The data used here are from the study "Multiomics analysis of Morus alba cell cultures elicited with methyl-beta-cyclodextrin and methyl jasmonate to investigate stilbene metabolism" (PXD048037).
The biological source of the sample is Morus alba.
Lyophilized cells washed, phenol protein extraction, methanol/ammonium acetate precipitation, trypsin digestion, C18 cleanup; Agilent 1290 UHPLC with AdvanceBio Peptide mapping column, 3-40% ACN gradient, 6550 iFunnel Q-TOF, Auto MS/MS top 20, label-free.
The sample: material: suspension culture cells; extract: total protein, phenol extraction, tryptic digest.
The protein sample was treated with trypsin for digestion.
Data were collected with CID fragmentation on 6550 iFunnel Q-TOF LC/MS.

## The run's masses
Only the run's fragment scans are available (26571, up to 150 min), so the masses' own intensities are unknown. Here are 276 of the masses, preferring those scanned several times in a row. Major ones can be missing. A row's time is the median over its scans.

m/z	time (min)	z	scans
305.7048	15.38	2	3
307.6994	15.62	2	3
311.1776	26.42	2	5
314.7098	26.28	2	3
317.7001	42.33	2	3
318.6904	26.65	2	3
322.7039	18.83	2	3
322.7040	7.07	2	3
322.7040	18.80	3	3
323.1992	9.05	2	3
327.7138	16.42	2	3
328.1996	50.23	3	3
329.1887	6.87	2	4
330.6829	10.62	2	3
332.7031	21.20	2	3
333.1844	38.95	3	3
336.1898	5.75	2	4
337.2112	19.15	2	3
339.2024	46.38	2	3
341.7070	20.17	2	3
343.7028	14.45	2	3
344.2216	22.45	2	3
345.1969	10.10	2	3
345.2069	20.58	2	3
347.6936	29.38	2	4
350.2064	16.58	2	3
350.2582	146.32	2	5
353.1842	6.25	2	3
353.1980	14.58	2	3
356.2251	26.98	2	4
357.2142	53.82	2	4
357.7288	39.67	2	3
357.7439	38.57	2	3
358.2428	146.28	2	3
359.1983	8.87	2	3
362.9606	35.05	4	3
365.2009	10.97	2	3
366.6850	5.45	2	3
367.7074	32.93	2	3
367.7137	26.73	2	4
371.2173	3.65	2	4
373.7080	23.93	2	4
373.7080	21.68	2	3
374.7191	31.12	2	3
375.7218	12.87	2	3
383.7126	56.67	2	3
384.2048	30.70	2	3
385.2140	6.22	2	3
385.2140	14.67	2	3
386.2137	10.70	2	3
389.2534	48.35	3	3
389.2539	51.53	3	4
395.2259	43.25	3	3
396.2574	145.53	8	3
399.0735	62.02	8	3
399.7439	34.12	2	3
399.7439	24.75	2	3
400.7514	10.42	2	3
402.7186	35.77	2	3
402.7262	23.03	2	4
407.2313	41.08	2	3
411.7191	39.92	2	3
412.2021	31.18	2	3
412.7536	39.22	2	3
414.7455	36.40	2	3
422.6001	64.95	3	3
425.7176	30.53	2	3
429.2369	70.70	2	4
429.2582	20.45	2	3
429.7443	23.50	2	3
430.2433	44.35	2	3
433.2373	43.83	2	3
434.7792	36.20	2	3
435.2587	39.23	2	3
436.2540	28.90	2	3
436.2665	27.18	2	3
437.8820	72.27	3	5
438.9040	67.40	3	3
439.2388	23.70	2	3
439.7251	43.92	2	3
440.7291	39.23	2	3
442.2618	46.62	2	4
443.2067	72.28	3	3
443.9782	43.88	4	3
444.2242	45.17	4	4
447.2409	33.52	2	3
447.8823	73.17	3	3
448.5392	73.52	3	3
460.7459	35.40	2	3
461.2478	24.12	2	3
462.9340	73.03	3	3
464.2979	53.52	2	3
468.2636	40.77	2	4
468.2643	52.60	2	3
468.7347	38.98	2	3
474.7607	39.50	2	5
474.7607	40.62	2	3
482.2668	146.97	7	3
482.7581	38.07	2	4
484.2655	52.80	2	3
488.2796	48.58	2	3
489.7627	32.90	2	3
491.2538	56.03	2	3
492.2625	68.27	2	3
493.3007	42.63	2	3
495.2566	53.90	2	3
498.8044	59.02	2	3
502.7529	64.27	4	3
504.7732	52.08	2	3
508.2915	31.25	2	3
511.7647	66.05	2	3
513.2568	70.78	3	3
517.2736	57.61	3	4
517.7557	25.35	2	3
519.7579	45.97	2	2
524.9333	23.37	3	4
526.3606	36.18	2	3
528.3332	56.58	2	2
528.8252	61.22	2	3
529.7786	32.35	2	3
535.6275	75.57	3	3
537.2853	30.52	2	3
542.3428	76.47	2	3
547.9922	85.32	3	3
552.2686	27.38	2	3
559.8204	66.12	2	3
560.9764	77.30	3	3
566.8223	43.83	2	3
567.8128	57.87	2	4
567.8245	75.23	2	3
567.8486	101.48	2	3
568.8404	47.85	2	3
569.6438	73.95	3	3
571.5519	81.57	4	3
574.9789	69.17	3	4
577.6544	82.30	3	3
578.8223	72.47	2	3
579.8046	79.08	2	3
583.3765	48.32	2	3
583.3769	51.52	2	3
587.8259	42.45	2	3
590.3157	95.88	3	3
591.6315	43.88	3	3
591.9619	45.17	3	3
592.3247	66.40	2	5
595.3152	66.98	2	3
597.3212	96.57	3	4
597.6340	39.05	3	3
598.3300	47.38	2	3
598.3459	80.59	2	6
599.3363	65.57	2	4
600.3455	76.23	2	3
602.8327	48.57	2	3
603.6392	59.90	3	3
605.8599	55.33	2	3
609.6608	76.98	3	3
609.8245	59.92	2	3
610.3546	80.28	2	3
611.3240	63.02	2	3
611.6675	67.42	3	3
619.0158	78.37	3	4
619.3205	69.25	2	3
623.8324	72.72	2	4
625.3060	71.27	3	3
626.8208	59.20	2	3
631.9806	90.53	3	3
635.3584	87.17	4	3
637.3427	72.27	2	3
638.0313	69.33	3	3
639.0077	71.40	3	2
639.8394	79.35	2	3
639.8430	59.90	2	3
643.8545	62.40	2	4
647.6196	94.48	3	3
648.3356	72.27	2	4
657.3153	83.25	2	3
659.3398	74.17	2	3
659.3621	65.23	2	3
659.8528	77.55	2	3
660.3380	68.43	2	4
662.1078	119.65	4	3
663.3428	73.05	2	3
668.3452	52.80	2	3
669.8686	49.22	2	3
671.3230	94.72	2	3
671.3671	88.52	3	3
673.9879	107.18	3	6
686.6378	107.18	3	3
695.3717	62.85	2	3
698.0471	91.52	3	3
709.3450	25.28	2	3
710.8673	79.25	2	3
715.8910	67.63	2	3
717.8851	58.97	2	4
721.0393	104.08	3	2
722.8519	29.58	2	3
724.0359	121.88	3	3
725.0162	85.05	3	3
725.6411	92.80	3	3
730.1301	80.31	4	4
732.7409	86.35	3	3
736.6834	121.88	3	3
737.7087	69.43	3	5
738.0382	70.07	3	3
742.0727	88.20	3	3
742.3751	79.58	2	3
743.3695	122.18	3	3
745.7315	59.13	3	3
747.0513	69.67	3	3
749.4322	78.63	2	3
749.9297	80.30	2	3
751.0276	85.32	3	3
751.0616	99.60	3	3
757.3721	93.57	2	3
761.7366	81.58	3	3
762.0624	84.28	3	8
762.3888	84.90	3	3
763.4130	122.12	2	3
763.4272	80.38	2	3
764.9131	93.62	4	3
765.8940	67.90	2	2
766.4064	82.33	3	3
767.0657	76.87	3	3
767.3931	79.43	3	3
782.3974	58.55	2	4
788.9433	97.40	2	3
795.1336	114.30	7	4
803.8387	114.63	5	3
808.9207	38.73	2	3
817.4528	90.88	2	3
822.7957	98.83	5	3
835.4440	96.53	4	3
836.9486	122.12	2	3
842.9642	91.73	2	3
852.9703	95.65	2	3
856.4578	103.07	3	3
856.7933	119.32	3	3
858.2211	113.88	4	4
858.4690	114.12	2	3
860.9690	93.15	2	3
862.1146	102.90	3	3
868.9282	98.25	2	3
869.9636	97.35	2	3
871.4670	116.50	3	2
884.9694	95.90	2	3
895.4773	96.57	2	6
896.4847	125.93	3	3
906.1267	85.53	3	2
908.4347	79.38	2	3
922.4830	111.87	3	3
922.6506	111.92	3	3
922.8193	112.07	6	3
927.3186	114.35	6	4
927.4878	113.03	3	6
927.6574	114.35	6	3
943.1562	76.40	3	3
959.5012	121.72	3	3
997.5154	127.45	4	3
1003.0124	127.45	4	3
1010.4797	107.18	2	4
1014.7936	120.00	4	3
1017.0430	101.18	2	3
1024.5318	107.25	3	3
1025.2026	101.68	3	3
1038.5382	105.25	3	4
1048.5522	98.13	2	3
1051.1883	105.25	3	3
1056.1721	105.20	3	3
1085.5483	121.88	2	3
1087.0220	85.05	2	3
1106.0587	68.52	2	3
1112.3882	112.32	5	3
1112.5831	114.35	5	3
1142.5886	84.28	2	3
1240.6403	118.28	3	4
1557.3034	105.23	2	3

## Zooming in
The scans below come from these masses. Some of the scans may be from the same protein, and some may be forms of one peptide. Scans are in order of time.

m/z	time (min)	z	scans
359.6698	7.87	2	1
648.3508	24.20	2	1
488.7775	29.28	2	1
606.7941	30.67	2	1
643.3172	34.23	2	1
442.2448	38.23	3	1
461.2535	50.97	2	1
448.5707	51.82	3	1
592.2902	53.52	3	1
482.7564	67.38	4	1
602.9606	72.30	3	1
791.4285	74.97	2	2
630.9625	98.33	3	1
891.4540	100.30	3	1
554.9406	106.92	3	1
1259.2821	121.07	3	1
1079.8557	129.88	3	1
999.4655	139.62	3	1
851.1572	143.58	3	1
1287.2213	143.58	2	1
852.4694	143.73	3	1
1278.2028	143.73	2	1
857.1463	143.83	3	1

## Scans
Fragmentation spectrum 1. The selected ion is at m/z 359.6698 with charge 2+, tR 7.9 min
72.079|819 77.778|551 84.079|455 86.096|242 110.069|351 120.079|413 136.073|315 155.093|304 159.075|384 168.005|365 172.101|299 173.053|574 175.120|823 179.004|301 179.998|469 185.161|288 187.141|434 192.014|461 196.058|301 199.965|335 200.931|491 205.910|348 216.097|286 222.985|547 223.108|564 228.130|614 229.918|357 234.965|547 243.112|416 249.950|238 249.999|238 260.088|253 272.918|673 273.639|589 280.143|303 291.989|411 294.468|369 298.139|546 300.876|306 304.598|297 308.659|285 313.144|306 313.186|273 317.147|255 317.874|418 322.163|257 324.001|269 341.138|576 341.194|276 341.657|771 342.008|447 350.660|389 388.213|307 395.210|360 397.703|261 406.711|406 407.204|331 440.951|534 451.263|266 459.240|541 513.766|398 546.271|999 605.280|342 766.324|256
Interpreted peaks: nothing assigned
Rank 1: not identified

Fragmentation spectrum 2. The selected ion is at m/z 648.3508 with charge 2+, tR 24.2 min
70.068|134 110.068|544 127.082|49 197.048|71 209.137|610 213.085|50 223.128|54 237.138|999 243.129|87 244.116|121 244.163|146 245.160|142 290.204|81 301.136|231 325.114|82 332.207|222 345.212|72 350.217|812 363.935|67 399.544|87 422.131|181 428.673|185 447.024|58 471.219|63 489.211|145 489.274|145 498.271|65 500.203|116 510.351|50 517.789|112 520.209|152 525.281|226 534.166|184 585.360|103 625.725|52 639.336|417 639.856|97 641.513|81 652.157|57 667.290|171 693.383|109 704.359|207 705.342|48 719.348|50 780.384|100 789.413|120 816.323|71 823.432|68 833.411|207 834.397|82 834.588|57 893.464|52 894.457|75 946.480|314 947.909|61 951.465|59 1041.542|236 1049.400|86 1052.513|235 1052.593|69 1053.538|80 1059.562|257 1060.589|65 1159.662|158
Interpreted peaks:
70.068	immonium P
209.137	a2
237.138	b2
244.163	y2
332.207	b3-H2O
345.212	y3
350.217	b3
489.274	y5
639.336	prec-H2O 2+
693.383	b6
704.359	y7
789.413	b7-H2O
833.411	y8
894.457	b8
946.480	y9
1041.542	y10-H2O
1059.562	y10
Rank 1: HVIIETNSGTPK
ID confidence: firm, 99%
Could also be: none in contention
Source protein: Chaperonin CPN60-like 2 (L484_005105, W9SI39, Morus notabilis)

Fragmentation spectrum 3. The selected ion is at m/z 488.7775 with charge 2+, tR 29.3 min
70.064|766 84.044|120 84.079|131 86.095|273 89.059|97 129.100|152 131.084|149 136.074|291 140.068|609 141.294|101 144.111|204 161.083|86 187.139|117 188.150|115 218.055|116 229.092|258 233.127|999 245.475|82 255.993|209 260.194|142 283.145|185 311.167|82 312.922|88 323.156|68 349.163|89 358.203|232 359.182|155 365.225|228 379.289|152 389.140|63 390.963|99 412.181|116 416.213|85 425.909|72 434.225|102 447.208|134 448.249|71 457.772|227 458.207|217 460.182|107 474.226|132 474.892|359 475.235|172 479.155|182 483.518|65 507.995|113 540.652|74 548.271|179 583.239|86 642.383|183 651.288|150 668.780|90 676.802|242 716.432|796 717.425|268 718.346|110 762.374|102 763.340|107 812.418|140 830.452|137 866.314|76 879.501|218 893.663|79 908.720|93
Interpreted peaks:
70.064	immonium P
84.044	immonium Q-NH3
84.079	immonium K-NH3
86.095	immonium L/I
136.074	immonium Y
233.127	a2
260.194	y2
642.383	y6-NH3
716.432	y7
812.418	b8-H2O
830.452	b8
879.501	y8
Rank 1: PYGQTAVLK
ID confidence: good, 95%
Could also be: none in contention
Source protein: Small ribosomal subunit protein uS2 (L484_020343, W9RN56, Morus notabilis)

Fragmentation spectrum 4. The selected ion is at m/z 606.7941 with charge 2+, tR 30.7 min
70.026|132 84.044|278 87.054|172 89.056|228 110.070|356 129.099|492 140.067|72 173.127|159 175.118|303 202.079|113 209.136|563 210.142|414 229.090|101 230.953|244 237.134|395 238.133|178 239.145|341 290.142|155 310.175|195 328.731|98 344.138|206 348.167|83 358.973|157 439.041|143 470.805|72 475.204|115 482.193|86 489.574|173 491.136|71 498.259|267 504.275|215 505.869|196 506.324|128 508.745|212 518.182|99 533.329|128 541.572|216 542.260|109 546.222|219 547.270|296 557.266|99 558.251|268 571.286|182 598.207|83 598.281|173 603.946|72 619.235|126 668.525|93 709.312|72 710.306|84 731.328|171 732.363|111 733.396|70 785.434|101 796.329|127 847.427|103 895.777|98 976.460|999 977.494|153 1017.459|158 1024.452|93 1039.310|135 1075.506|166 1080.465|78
Interpreted peaks:
84.044	immonium E-H2O
110.070	immonium H
175.118	y1
209.136	a2
237.134	b2
290.142	y2
348.167	b3-H2O
504.275	y4
598.281	prec-NH3 2+
709.312	b6
847.427	y7
976.460	y8
1075.506	y9
Rank 1: HVEDLDTIDR
ID confidence: firm, 99%
Could also be: none in contention
Source protein: NADH dehydrogenase [ubiquinone] 1 beta subcomplex subunit 9 (L484_004478, W9R9D4, Morus notabilis)

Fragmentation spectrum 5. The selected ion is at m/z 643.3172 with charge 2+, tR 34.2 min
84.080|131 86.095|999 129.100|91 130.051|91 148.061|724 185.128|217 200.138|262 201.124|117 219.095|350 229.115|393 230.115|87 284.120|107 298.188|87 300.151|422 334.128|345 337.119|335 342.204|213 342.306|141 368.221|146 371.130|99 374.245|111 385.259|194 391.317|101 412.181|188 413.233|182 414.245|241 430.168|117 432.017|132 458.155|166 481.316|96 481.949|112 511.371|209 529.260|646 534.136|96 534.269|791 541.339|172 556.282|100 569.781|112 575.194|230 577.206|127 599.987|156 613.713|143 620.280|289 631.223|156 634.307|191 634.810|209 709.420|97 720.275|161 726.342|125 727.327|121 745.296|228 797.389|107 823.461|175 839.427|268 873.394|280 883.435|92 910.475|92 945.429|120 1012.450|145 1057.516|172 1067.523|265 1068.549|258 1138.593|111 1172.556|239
Interpreted peaks:
86.095	immonium L/I
201.124	a2
229.115	b2
342.204	b3
413.233	b4
529.260	y8 2+
634.307	prec-H2O 2+
634.810	prec-NH3 2+
873.394	y6
1057.516	y8
1172.556	y9
Rank 1: LDLAC[Carbamidomethyl]DLFYR
ID confidence: good, 85%
Could also be: none in contention
Source protein: Pentatricopeptide repeat-containing protein (L484_023813, W9R581, Morus notabilis)

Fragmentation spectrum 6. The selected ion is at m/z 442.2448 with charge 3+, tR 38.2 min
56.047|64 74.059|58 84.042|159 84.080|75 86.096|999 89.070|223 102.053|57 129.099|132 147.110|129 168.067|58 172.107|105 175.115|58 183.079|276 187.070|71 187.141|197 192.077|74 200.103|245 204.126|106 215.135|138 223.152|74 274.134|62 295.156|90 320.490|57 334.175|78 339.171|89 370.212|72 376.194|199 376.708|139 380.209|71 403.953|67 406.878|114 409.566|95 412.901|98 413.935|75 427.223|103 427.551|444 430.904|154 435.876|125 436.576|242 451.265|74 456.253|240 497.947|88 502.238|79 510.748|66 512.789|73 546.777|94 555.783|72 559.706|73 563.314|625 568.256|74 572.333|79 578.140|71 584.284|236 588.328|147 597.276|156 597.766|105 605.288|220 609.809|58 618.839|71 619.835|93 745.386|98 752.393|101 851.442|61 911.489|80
Interpreted peaks:
74.059	y1 2+
84.080	immonium K-NH3
86.096	immonium L/I
102.053	immonium E
147.110	y1
172.107	a2
183.079	b2-NH3
200.103	b2
436.576	prec-NH3 3+
451.265	int LHSL
456.253	y8 2+
512.789	y9 2+
563.314	y10 2+
618.839	y11-NH3 2+
911.489	y8
Rank 1: AQTLGELHSLQK
ID confidence: good, 90%
Could also be: none in contention
Source protein: phosphoenolpyruvate carboxykinase (ATP) (L484_025529, W9RZL3, Morus notabilis)

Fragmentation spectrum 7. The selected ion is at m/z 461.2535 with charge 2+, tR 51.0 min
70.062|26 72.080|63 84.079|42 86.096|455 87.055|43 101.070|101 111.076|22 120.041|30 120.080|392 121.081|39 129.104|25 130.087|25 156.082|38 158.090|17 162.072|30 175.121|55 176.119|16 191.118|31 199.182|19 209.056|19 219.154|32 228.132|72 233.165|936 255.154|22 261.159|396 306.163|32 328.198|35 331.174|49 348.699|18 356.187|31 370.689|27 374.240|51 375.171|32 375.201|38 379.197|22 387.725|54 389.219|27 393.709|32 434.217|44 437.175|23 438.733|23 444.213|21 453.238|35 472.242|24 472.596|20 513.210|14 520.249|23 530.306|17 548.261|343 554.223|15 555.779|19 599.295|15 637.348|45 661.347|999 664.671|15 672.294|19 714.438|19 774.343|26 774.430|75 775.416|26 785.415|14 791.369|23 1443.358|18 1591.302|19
Interpreted peaks:
86.096	immonium L/I
87.055	immonium N
101.070	immonium Q
120.080	immonium F
121.081	immonium F M+1
158.090	y1-NH3
175.121	y1
228.132	int LN
233.165	a2
261.159	b2
306.163	y2
331.174	y5 2+
374.240	b3
387.725	y6 2+
434.217	y3
548.261	y4
661.347	y5
774.430	y6
Rank 1: FILNQMR
ID confidence: firm, 99%
Could also be: none in contention
Source protein: Stilbene synthase 4 (STS4, A0A1B2LQU7, Morus notabilis)

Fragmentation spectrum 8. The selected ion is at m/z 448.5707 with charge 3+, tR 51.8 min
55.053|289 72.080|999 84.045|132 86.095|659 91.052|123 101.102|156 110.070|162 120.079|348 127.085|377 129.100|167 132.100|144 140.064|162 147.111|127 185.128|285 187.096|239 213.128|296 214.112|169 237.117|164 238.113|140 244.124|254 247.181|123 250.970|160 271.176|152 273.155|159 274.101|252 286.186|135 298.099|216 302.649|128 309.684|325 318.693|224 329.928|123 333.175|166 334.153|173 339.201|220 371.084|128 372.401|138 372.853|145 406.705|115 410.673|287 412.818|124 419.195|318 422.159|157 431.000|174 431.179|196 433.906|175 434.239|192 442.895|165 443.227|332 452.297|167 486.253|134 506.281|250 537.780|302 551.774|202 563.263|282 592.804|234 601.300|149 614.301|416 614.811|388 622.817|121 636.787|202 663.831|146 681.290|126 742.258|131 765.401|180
Interpreted peaks: nothing assigned
Rank 1: none found

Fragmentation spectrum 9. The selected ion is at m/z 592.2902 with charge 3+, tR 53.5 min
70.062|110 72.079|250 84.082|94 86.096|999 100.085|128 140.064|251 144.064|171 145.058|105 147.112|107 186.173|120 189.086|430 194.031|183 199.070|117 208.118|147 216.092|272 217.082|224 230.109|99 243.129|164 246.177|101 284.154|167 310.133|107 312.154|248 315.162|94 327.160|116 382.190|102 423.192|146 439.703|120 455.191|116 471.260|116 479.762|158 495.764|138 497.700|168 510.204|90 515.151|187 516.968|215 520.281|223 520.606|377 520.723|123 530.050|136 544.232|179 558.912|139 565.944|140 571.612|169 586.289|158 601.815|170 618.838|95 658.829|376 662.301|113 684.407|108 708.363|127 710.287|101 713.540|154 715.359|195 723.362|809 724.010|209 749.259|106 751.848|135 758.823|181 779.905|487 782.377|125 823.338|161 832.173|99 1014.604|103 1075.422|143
Interpreted peaks:
72.079	immonium V
86.096	immonium L/I
147.112	y1
189.086	a2
199.070	b2-H2O
217.082	b2
246.177	y2
312.154	b3-H2O
471.260	y9-NH3 2+
586.289	prec-H2O 3+
601.815	y11 2+
658.829	y12 2+
723.362	y13 2+
779.905	y14 2+
Rank 1: DTLENDEEKVGADIVK
ID confidence: good, 90%
Could also be: none in contention
Source protein: RuBisCO large subunit-binding protein subunit beta (L484_002945, W9QWD3, Morus notabilis)

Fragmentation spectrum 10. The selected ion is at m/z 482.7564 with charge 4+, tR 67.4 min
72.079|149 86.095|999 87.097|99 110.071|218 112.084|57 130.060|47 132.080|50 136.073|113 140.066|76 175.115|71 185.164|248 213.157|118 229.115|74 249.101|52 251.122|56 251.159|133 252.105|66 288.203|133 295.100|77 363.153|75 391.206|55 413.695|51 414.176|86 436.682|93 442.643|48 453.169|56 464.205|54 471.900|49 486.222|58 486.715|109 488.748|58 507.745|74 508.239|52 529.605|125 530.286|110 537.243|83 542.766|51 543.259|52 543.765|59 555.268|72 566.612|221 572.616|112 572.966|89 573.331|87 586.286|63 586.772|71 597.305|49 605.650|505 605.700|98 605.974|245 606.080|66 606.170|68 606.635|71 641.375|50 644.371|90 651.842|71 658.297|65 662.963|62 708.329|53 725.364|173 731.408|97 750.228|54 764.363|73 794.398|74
Interpreted peaks:
72.079	immonium V
86.095	immonium L/I
87.097	immonium L/I M+1
110.071	immonium H
185.164	a2
213.157	b2
229.115	int VE
288.203	y2
414.176	int EHF
529.605	y14 3+
542.766	b9 2+
572.616	y15 3+
573.331	y5
605.650	y16 3+
644.371	y6
651.842	y12 2+
725.364	y13 2+
731.408	y7
764.363	b14 2+
Rank 1: IVEHFGYTHLSAGDLLR
ID confidence: firm, 99%
Could also be: none in contention
Source protein: UMP-CMP kinase (L484_023892, W9RFW9, Morus notabilis)

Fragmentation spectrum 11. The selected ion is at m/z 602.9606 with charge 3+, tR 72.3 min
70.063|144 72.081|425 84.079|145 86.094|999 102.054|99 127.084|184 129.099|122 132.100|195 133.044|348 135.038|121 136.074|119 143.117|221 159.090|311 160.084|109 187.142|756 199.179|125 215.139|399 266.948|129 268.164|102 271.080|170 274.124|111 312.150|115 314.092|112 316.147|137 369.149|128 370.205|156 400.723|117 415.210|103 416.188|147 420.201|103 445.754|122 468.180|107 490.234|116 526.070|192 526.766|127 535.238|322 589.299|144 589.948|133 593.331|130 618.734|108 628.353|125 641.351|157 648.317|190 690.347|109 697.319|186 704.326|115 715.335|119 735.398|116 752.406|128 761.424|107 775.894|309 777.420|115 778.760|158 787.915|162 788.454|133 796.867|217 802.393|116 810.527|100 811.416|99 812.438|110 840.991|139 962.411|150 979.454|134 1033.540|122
Interpreted peaks: nothing assigned
Rank 1: unassigned

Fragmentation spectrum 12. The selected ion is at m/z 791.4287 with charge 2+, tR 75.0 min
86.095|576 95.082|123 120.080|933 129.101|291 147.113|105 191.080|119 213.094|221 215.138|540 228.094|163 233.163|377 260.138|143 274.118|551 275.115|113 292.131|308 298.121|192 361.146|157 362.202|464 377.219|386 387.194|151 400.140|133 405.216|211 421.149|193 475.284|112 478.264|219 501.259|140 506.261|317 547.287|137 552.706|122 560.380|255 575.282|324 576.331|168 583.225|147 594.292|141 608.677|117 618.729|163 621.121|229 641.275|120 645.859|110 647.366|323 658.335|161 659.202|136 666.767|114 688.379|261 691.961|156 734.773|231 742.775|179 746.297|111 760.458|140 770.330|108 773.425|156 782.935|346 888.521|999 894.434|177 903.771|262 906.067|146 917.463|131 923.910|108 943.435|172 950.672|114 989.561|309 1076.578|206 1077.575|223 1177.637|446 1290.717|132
Interpreted peaks:
86.095	immonium L/I
120.080	immonium F
129.101	y1-H2O
147.113	y1
215.138	int IT
274.118	b3-H2O
292.131	b3
362.202	y4
377.219	a4
405.216	b4
475.284	y5
478.264	a5
506.261	b5
575.282	b6-H2O
576.331	y6
645.859	y14 2+
647.366	y7
760.458	y8
888.521	y10
917.463	b10-H2O
989.561	y11
1076.578	y12
1077.575	y12 M+1
1177.637	y13
1290.717	y14
Rank 1: GSFITSTGALATLSGAK
ID confidence: firm, 99%
Could also be: none in contention
Source protein: phosphoenolpyruvate carboxykinase (ATP) (L484_025529, W9RZL3, Morus notabilis)

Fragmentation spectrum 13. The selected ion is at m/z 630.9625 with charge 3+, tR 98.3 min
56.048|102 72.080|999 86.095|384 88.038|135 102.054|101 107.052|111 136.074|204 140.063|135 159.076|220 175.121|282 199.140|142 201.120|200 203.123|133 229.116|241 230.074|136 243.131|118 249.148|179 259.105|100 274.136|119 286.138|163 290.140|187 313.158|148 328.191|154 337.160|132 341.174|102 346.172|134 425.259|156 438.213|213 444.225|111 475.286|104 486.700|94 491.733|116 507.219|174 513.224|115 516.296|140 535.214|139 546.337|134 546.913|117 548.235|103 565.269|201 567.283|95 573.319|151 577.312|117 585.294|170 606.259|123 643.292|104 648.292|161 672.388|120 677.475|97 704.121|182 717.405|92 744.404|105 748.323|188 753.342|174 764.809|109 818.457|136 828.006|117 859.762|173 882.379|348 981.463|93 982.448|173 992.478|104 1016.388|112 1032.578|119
Interpreted peaks:
72.080	immonium V
86.095	immonium L/I
88.038	immonium D
102.054	immonium E
136.074	immonium Y
159.076	b2
175.121	y1
274.136	y4-H2O 2+
286.138	int VEG
290.140	y2
507.219	a5
535.214	b5
548.235	y4-NH3
565.269	y4
648.292	b6
753.342	y6
882.379	y7
981.463	y8
992.478	b9-NH3
Rank 1: SADNFLYVVEGMQFDR
ID confidence: firm, 99%
Could also be: none in contention
Source protein: a variant or close relative of RuBisCO large subunit-binding protein subunit beta (L484_002945, W9QWD3, Morus notabilis)

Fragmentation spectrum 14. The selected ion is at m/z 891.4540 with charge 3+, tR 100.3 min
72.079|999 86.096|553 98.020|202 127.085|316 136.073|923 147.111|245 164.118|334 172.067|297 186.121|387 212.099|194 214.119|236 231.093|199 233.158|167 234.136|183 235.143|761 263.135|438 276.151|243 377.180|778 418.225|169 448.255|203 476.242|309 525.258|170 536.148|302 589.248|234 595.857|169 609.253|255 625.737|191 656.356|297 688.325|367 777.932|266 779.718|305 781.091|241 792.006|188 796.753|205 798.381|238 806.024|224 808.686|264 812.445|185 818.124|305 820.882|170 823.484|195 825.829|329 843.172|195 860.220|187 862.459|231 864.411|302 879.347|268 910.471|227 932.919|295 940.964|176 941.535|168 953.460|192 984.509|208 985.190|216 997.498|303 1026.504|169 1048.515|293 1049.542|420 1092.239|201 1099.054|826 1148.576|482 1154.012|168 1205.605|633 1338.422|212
Interpreted peaks:
72.079	immonium V
86.096	immonium L/I
136.073	immonium Y
147.111	y1
212.099	int PGG
231.093	int TE
235.143	a2
263.135	b2
276.151	y2
377.180	b3
418.225	y4
476.242	b4
656.356	y13 2+
688.325	b6-H2O
910.471	y17 2+
1048.515	y19 2+
1099.054	y20 2+
1148.576	y21 2+
1205.605	y22 2+
Rank 1: VYNVTEFLEEHPGGDEVLLLAAEK
ID confidence: good, 90%
Could also be: none in contention
Source protein: Cytochrome b5, seed isoform (L484_023457, W9RDL9, Morus notabilis)

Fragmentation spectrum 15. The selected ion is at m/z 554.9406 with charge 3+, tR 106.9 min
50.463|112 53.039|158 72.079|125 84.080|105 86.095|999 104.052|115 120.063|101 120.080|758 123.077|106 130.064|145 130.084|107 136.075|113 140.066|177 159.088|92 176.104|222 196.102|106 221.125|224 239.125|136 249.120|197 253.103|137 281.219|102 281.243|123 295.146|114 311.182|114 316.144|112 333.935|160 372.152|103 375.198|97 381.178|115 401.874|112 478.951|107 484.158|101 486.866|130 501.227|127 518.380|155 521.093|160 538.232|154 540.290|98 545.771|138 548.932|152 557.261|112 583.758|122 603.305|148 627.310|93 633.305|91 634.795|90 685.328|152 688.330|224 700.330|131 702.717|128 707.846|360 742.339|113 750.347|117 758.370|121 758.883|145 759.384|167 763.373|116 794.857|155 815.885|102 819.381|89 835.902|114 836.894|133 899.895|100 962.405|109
Interpreted peaks: nothing assigned
Rank 1: unknown

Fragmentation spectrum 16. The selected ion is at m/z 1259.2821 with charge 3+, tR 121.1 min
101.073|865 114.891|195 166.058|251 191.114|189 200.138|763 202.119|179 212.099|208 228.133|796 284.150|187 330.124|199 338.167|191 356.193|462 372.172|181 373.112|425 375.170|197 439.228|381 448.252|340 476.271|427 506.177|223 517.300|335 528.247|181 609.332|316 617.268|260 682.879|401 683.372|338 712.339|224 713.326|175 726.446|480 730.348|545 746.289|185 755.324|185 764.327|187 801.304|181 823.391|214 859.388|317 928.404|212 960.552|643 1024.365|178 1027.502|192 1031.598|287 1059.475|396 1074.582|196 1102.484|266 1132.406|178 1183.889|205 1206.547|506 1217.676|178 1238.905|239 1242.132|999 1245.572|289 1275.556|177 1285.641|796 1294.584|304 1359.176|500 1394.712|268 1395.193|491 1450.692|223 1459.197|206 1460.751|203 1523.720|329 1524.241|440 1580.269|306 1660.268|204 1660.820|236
Interpreted peaks:
200.138	a2
228.133	b2
356.193	b3
372.172	int LEE
375.170	int TC[Carbamidomethyl]L
439.228	b4-H2O
609.332	y12 2+
617.268	b5
682.879	y13 2+
712.339	b6-H2O
713.326	b6-NH3
726.446	y8
730.348	b6
859.388	b7
960.552	y10
1031.598	y11
1059.475	b9
1206.547	b10
1217.676	y12
1242.132	y23 2+
1275.556	b11-H2O
1285.641	y24 2+
1359.176	y25 2+
1394.712	y26 2+
1450.692	y27-NH3 2+
1459.197	y27 2+
1523.720	y28 2+
1580.269	y29 2+
1660.268	y30 2+
Rank 1: NIQTC[Carbamidomethyl]LEEAFSPYGISDWNSVFWAPHPGGAAIIK
ID confidence: good, 90%
Could also be: none in contention
Source protein: Stilbene synthase 4 (STS4, A0A1B2LQU7, Morus notabilis)

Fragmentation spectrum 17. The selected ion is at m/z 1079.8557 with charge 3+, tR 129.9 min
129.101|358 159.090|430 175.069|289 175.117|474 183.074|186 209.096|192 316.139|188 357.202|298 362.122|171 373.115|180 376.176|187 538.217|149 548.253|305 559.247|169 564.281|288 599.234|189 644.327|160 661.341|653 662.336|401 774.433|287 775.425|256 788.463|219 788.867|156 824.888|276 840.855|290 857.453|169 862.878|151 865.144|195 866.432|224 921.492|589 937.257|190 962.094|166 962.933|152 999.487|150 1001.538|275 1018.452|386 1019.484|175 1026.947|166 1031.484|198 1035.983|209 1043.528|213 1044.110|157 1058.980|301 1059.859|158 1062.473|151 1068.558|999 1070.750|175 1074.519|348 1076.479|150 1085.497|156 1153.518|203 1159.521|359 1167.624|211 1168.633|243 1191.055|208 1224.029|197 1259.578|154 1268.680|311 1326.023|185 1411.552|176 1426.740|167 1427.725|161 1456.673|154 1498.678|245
Compared with scan 7, this peptide measures about 2316.05 Da heavier. Recurring here: scan 7's y1, y4, y5 and y6.
Interpreted peaks:
159.090	immonium W
175.069	int SS
175.117	y1
209.096	y3-NH3 2+
548.253	y4
644.327	y5-NH3
661.341	y5
774.433	y6
788.867	b13-NH3 2+
857.453	b7
862.878	b14 2+
921.492	y7
1026.947	b18-H2O 2+
1035.983	b18 2+
1043.528	b8
1068.558	y8
1076.479	b19-H2O 2+
1085.497	b19 2+
1167.624	y9
1168.633	y9 M+1
1191.055	y20 2+
1224.029	b21-NH3 2+
1259.578	b10
1268.680	y10
1426.740	y12
1498.678	y25 2+
Rank 1: LKDTWNVWSEYGNMSSATVFFILNQMR
ID confidence: firm, 99%
Could also be: none in contention
Source protein: Stilbene synthase 4 (STS4, A0A1B2LQU7, Morus notabilis)

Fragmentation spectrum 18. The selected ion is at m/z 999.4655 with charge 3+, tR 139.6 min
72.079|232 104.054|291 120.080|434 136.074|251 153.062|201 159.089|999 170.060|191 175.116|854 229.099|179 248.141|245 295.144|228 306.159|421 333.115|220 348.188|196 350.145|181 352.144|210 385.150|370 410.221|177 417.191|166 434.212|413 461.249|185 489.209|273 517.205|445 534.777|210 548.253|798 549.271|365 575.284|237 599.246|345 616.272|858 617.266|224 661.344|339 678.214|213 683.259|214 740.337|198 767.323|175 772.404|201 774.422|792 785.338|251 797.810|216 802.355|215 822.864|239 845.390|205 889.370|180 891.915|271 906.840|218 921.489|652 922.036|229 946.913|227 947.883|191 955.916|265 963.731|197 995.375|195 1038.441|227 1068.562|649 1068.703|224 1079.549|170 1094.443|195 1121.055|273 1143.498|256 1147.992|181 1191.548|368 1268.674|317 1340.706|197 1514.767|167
Against scan 17, the neutral mass is about 241.17 Da lighter. The peaks in common include that scan's y1, y4, y5, y6, y7, y8 and y10. Shifted by that mass: scan 17's b7 to 616.272 (b5 here), b8 to 802.355 (b6 here).
Interpreted peaks:
72.079	immonium V
104.054	immonium M
120.080	immonium F
136.074	immonium Y
159.089	immonium W
175.116	y1
295.144	int FF
306.159	y2
348.188	int TVF
385.150	b3-H2O
417.191	y3-NH3
434.212	y3
461.249	y7 2+
489.209	a4
517.205	b4
534.777	y8 2+
548.253	y4
599.246	b5-NH3
616.272	b5
661.344	y5
774.422	y6
785.338	b6-NH3
802.355	b6
889.370	b7
921.489	y7
1068.562	y8
1268.674	y10
Rank 1: DTWNVWSEYGNMSSATVFFILNQMR
ID confidence: firm, 99%
Could also be: none in contention
Source protein: Stilbene synthase 4 (STS4, A0A1B2LQU7, Morus notabilis)

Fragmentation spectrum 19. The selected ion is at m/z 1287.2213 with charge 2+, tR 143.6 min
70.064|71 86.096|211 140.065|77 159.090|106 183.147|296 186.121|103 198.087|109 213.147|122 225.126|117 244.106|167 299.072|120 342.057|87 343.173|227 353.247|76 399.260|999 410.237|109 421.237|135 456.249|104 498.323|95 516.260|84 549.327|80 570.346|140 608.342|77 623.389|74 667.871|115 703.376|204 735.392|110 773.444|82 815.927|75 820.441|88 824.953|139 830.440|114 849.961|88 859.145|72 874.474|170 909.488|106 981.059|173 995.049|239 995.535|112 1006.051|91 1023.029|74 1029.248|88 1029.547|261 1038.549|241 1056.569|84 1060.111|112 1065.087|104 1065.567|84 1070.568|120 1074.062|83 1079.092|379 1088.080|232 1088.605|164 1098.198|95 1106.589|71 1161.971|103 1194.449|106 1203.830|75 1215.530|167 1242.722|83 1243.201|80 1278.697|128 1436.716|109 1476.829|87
Interpreted peaks:
70.064	immonium P
86.096	immonium L/I
159.090	immonium W
244.106	b2
343.173	b3
399.260	y4
456.249	b4
498.323	y5
608.342	b6-H2O
773.444	b7
830.440	b8
909.488	b9-H2O
1278.697	prec-NH3 2+
1476.829	y14
Rank 1: WGVLLGFGPGLTVETVVLQSVPIVA and a sodium ion in place of a proton (+21.982 Da), position not fixed by the fragments
ID confidence: tentative, 40%
Could also be: none in contention
Source protein: Stilbene synthase 4 (STS4, A0A1B2LQU7, Morus notabilis), if the peptide is right

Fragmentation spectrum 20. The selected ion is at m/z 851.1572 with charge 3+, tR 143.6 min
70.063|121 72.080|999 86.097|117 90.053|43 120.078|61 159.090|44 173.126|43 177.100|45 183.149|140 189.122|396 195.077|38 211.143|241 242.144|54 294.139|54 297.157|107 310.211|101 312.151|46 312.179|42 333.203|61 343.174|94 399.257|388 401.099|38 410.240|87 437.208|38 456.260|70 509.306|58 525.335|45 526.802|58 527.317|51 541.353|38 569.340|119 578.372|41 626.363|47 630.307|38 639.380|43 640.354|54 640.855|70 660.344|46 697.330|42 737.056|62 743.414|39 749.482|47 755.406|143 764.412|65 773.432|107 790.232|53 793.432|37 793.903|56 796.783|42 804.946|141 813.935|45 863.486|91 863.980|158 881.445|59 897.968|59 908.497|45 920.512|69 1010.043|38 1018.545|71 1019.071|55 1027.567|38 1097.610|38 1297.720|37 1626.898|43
Interpreted peaks:
70.063	immonium P
72.080	immonium V
86.097	immonium L/I
90.053	y1
120.078	immonium F
159.090	immonium W
183.149	int PI-CO
189.122	y2
211.143	int PI
310.211	int VPI
343.174	b3
399.257	y4
456.260	b4
569.340	b5
626.363	b6
755.406	b7-H2O
773.432	b7
1097.610	b11
1297.720	b13
1626.898	b16
Rank 1: WGVLLGFGPGLTVETVVLQSVPIVA
ID confidence: good, 90%
Could also be: none in contention
Source protein: Stilbene synthase 4 (STS4, A0A1B2LQU7, Morus notabilis)

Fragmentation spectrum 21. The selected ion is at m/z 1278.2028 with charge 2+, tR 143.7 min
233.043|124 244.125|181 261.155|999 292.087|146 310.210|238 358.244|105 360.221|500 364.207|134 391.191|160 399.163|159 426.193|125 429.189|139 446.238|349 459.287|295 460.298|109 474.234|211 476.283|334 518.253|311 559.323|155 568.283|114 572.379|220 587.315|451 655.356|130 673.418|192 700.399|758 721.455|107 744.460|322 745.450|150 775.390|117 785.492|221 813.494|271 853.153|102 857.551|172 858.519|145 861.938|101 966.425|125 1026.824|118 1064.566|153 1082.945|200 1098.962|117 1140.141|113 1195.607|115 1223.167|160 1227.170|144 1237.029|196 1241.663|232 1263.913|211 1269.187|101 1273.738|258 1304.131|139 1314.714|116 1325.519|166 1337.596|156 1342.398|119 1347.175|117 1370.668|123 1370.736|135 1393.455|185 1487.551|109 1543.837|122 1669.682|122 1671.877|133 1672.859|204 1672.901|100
Interpreted peaks:
244.125	y2-NH3
261.155	y2
310.210	int PVL
360.221	y3
446.238	a5
459.287	y4
474.234	b5
559.323	a6
572.379	y5
587.315	b6
673.418	y6
700.399	b7
744.460	y7
785.492	a8
813.494	b8
857.551	y8
1241.663	b12
1269.187	prec-H2O 2+
1314.714	y12
1370.736	b13
1671.877	y15
Rank 1: GGYPVLIIAEDIEQEALATLVVNK
ID confidence: firm, 99%
Could also be: none in contention
Source protein: RuBisCO large subunit-binding protein subunit beta (L484_002945, W9QWD3, Morus notabilis)

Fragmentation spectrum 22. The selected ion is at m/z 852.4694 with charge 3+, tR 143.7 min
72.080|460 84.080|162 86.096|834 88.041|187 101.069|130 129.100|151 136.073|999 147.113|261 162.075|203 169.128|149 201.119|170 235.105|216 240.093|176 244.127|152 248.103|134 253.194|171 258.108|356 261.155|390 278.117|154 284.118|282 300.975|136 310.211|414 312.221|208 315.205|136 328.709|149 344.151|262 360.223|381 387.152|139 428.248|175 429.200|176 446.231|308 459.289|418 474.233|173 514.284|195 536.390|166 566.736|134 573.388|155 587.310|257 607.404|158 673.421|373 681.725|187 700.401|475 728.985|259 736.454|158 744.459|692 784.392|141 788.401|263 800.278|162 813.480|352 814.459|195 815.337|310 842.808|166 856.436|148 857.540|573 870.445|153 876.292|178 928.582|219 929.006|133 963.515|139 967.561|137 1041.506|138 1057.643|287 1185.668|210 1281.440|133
Same neutral mass as scan 21, at another charge and at about the same time. Recurring here: that scan's b7, b8, y2, y3, y4, y6, y7 and y8.
Interpreted peaks:
72.080	immonium V
84.080	immonium K-NH3
86.096	immonium L/I
101.069	immonium Q
136.073	immonium Y
147.113	y1
244.127	y2-NH3
258.108	int EQ
261.155	y2
278.117	b3
310.211	int PVL
360.223	y3
387.152	int EQE
459.289	y4
474.233	b5
587.310	b6
673.421	y6
700.401	b7
744.459	y7
813.480	b8
857.540	y8
928.582	y9
1185.668	y11
Rank 1: GGYPVLIIAEDIEQEALATLVVNK
ID confidence: firm, 99%
Could also be: none in contention
Source protein: RuBisCO large subunit-binding protein subunit beta (L484_002945, W9QWD3, Morus notabilis)

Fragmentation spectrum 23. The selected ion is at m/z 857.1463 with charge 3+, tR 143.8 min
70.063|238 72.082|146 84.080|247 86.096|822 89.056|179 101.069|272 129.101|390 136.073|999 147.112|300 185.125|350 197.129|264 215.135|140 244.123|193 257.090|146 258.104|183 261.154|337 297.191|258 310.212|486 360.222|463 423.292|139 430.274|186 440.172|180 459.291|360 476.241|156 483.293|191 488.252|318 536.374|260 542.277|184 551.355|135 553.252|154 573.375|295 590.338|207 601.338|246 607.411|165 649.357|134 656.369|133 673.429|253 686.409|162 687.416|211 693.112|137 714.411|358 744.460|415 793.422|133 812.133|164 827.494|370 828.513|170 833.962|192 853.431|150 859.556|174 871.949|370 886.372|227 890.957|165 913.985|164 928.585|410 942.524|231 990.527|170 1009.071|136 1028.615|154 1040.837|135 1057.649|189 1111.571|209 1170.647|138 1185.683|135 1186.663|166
Interpreted peaks:
70.063	immonium P
72.082	immonium V
84.080	immonium K-NH3
86.096	immonium L/I
101.069	a2
129.101	y1-H2O
136.073	immonium Y
147.112	y1
197.129	int PV
261.154	y2
310.212	int PVL
360.222	y3
459.291	y4
488.252	b5
601.338	b6
649.357	y12-NH3 2+
673.429	y6
714.411	b7
744.460	y7
827.494	b8
871.949	y16 2+
928.585	y9
1185.683	y11
Rank 1: GAYPVLIIAEDIEQEALATLVVNK
ID confidence: firm, 99%
Could also be: none in contention
Source protein: a variant or close relative of RuBisCO large subunit-binding protein subunit beta (L484_002945, W9QWD3, Morus notabilis)

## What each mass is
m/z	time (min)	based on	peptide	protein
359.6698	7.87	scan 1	unknown	-
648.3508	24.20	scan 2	HVIIETNSGTPK	Chaperonin CPN60-like 2 (W9SI39)
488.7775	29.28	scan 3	PYGQTAVLK	Small ribosomal subunit protein uS2 (W9RN56)
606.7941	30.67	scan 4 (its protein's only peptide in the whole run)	HVEDLDTIDR	NADH dehydrogenase [ubiquinone] 1 beta subcomplex subunit 9 (W9R9D4) (rests on one peptide)
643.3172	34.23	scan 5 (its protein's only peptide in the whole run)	LDLAC[Carbamidomethyl]DLFYR	Pentatricopeptide repeat-containing protein (W9R581) (rests on one peptide)
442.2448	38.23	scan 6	AQTLGELHSLQK	phosphoenolpyruvate carboxykinase (ATP) (W9RZL3)
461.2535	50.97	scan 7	FILNQMR	STS4
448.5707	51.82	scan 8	unknown	-
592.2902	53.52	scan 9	DTLENDEEKVGADIVK	RuBisCO large subunit-binding protein subunit beta (W9QWD3)
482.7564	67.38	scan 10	IVEHFGYTHLSAGDLLR	UMP-CMP kinase (W9RFW9)
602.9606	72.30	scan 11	unknown	-
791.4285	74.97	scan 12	GSFITSTGALATLSGAK	phosphoenolpyruvate carboxykinase (ATP) (W9RZL3)
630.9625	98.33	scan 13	SADNFLYVVEGMQFDR	a variant or close relative of RuBisCO large subunit-binding protein subunit beta (W9QWD3)
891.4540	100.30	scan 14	VYNVTEFLEEHPGGDEVLLLAAEK	Cytochrome b5, seed isoform (W9RDL9)
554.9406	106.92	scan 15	unknown	-
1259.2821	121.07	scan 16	NIQTC[Carbamidomethyl]LEEAFSPYGISDWNSVFWAPHPGGAAIIK	STS4
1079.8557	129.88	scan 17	LKDTWNVWSEYGNMSSATVFFILNQMR	STS4
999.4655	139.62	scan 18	DTWNVWSEYGNMSSATVFFILNQMR	STS4
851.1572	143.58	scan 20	WGVLLGFGPGLTVETVVLQSVPIVA	STS4
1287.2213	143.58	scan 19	WGVLLGFGPGLTVETVVLQSVPIVA plus a sodium ion in place of a proton (+21.982 Da), site not determined (only a guess)	STS4, if the peptide is right
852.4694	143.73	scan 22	GGYPVLIIAEDIEQEALATLVVNK	RuBisCO large subunit-binding protein subunit beta (W9QWD3)
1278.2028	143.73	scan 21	GGYPVLIIAEDIEQEALATLVVNK	RuBisCO large subunit-binding protein subunit beta (W9QWD3)
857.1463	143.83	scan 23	GAYPVLIIAEDIEQEALATLVVNK	a variant or close relative of RuBisCO large subunit-binding protein subunit beta (W9QWD3)

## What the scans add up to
- Scans 6 and 12: 2 peptides of phosphoenolpyruvate carboxykinase (ATP) (L484_025529, W9RZL3, Morus notabilis). These scans cover residues 45-56 and 166-182 of its 667 residues.
- Scans 7, 16, 17, 18 and 20: 5 peptides of Stilbene synthase 4 (STS4, A0A1B2LQU7, Morus notabilis). These scans cover residues 286-319, 332-358 and 375-399 of its 399 residues. Scan 19 may belong here too.
- Scans 9, 13, 21, 22 and 23: 4 peptides of RuBisCO large subunit-binding protein subunit beta (L484_002945, W9QWD3, Morus notabilis) or of its close relatives.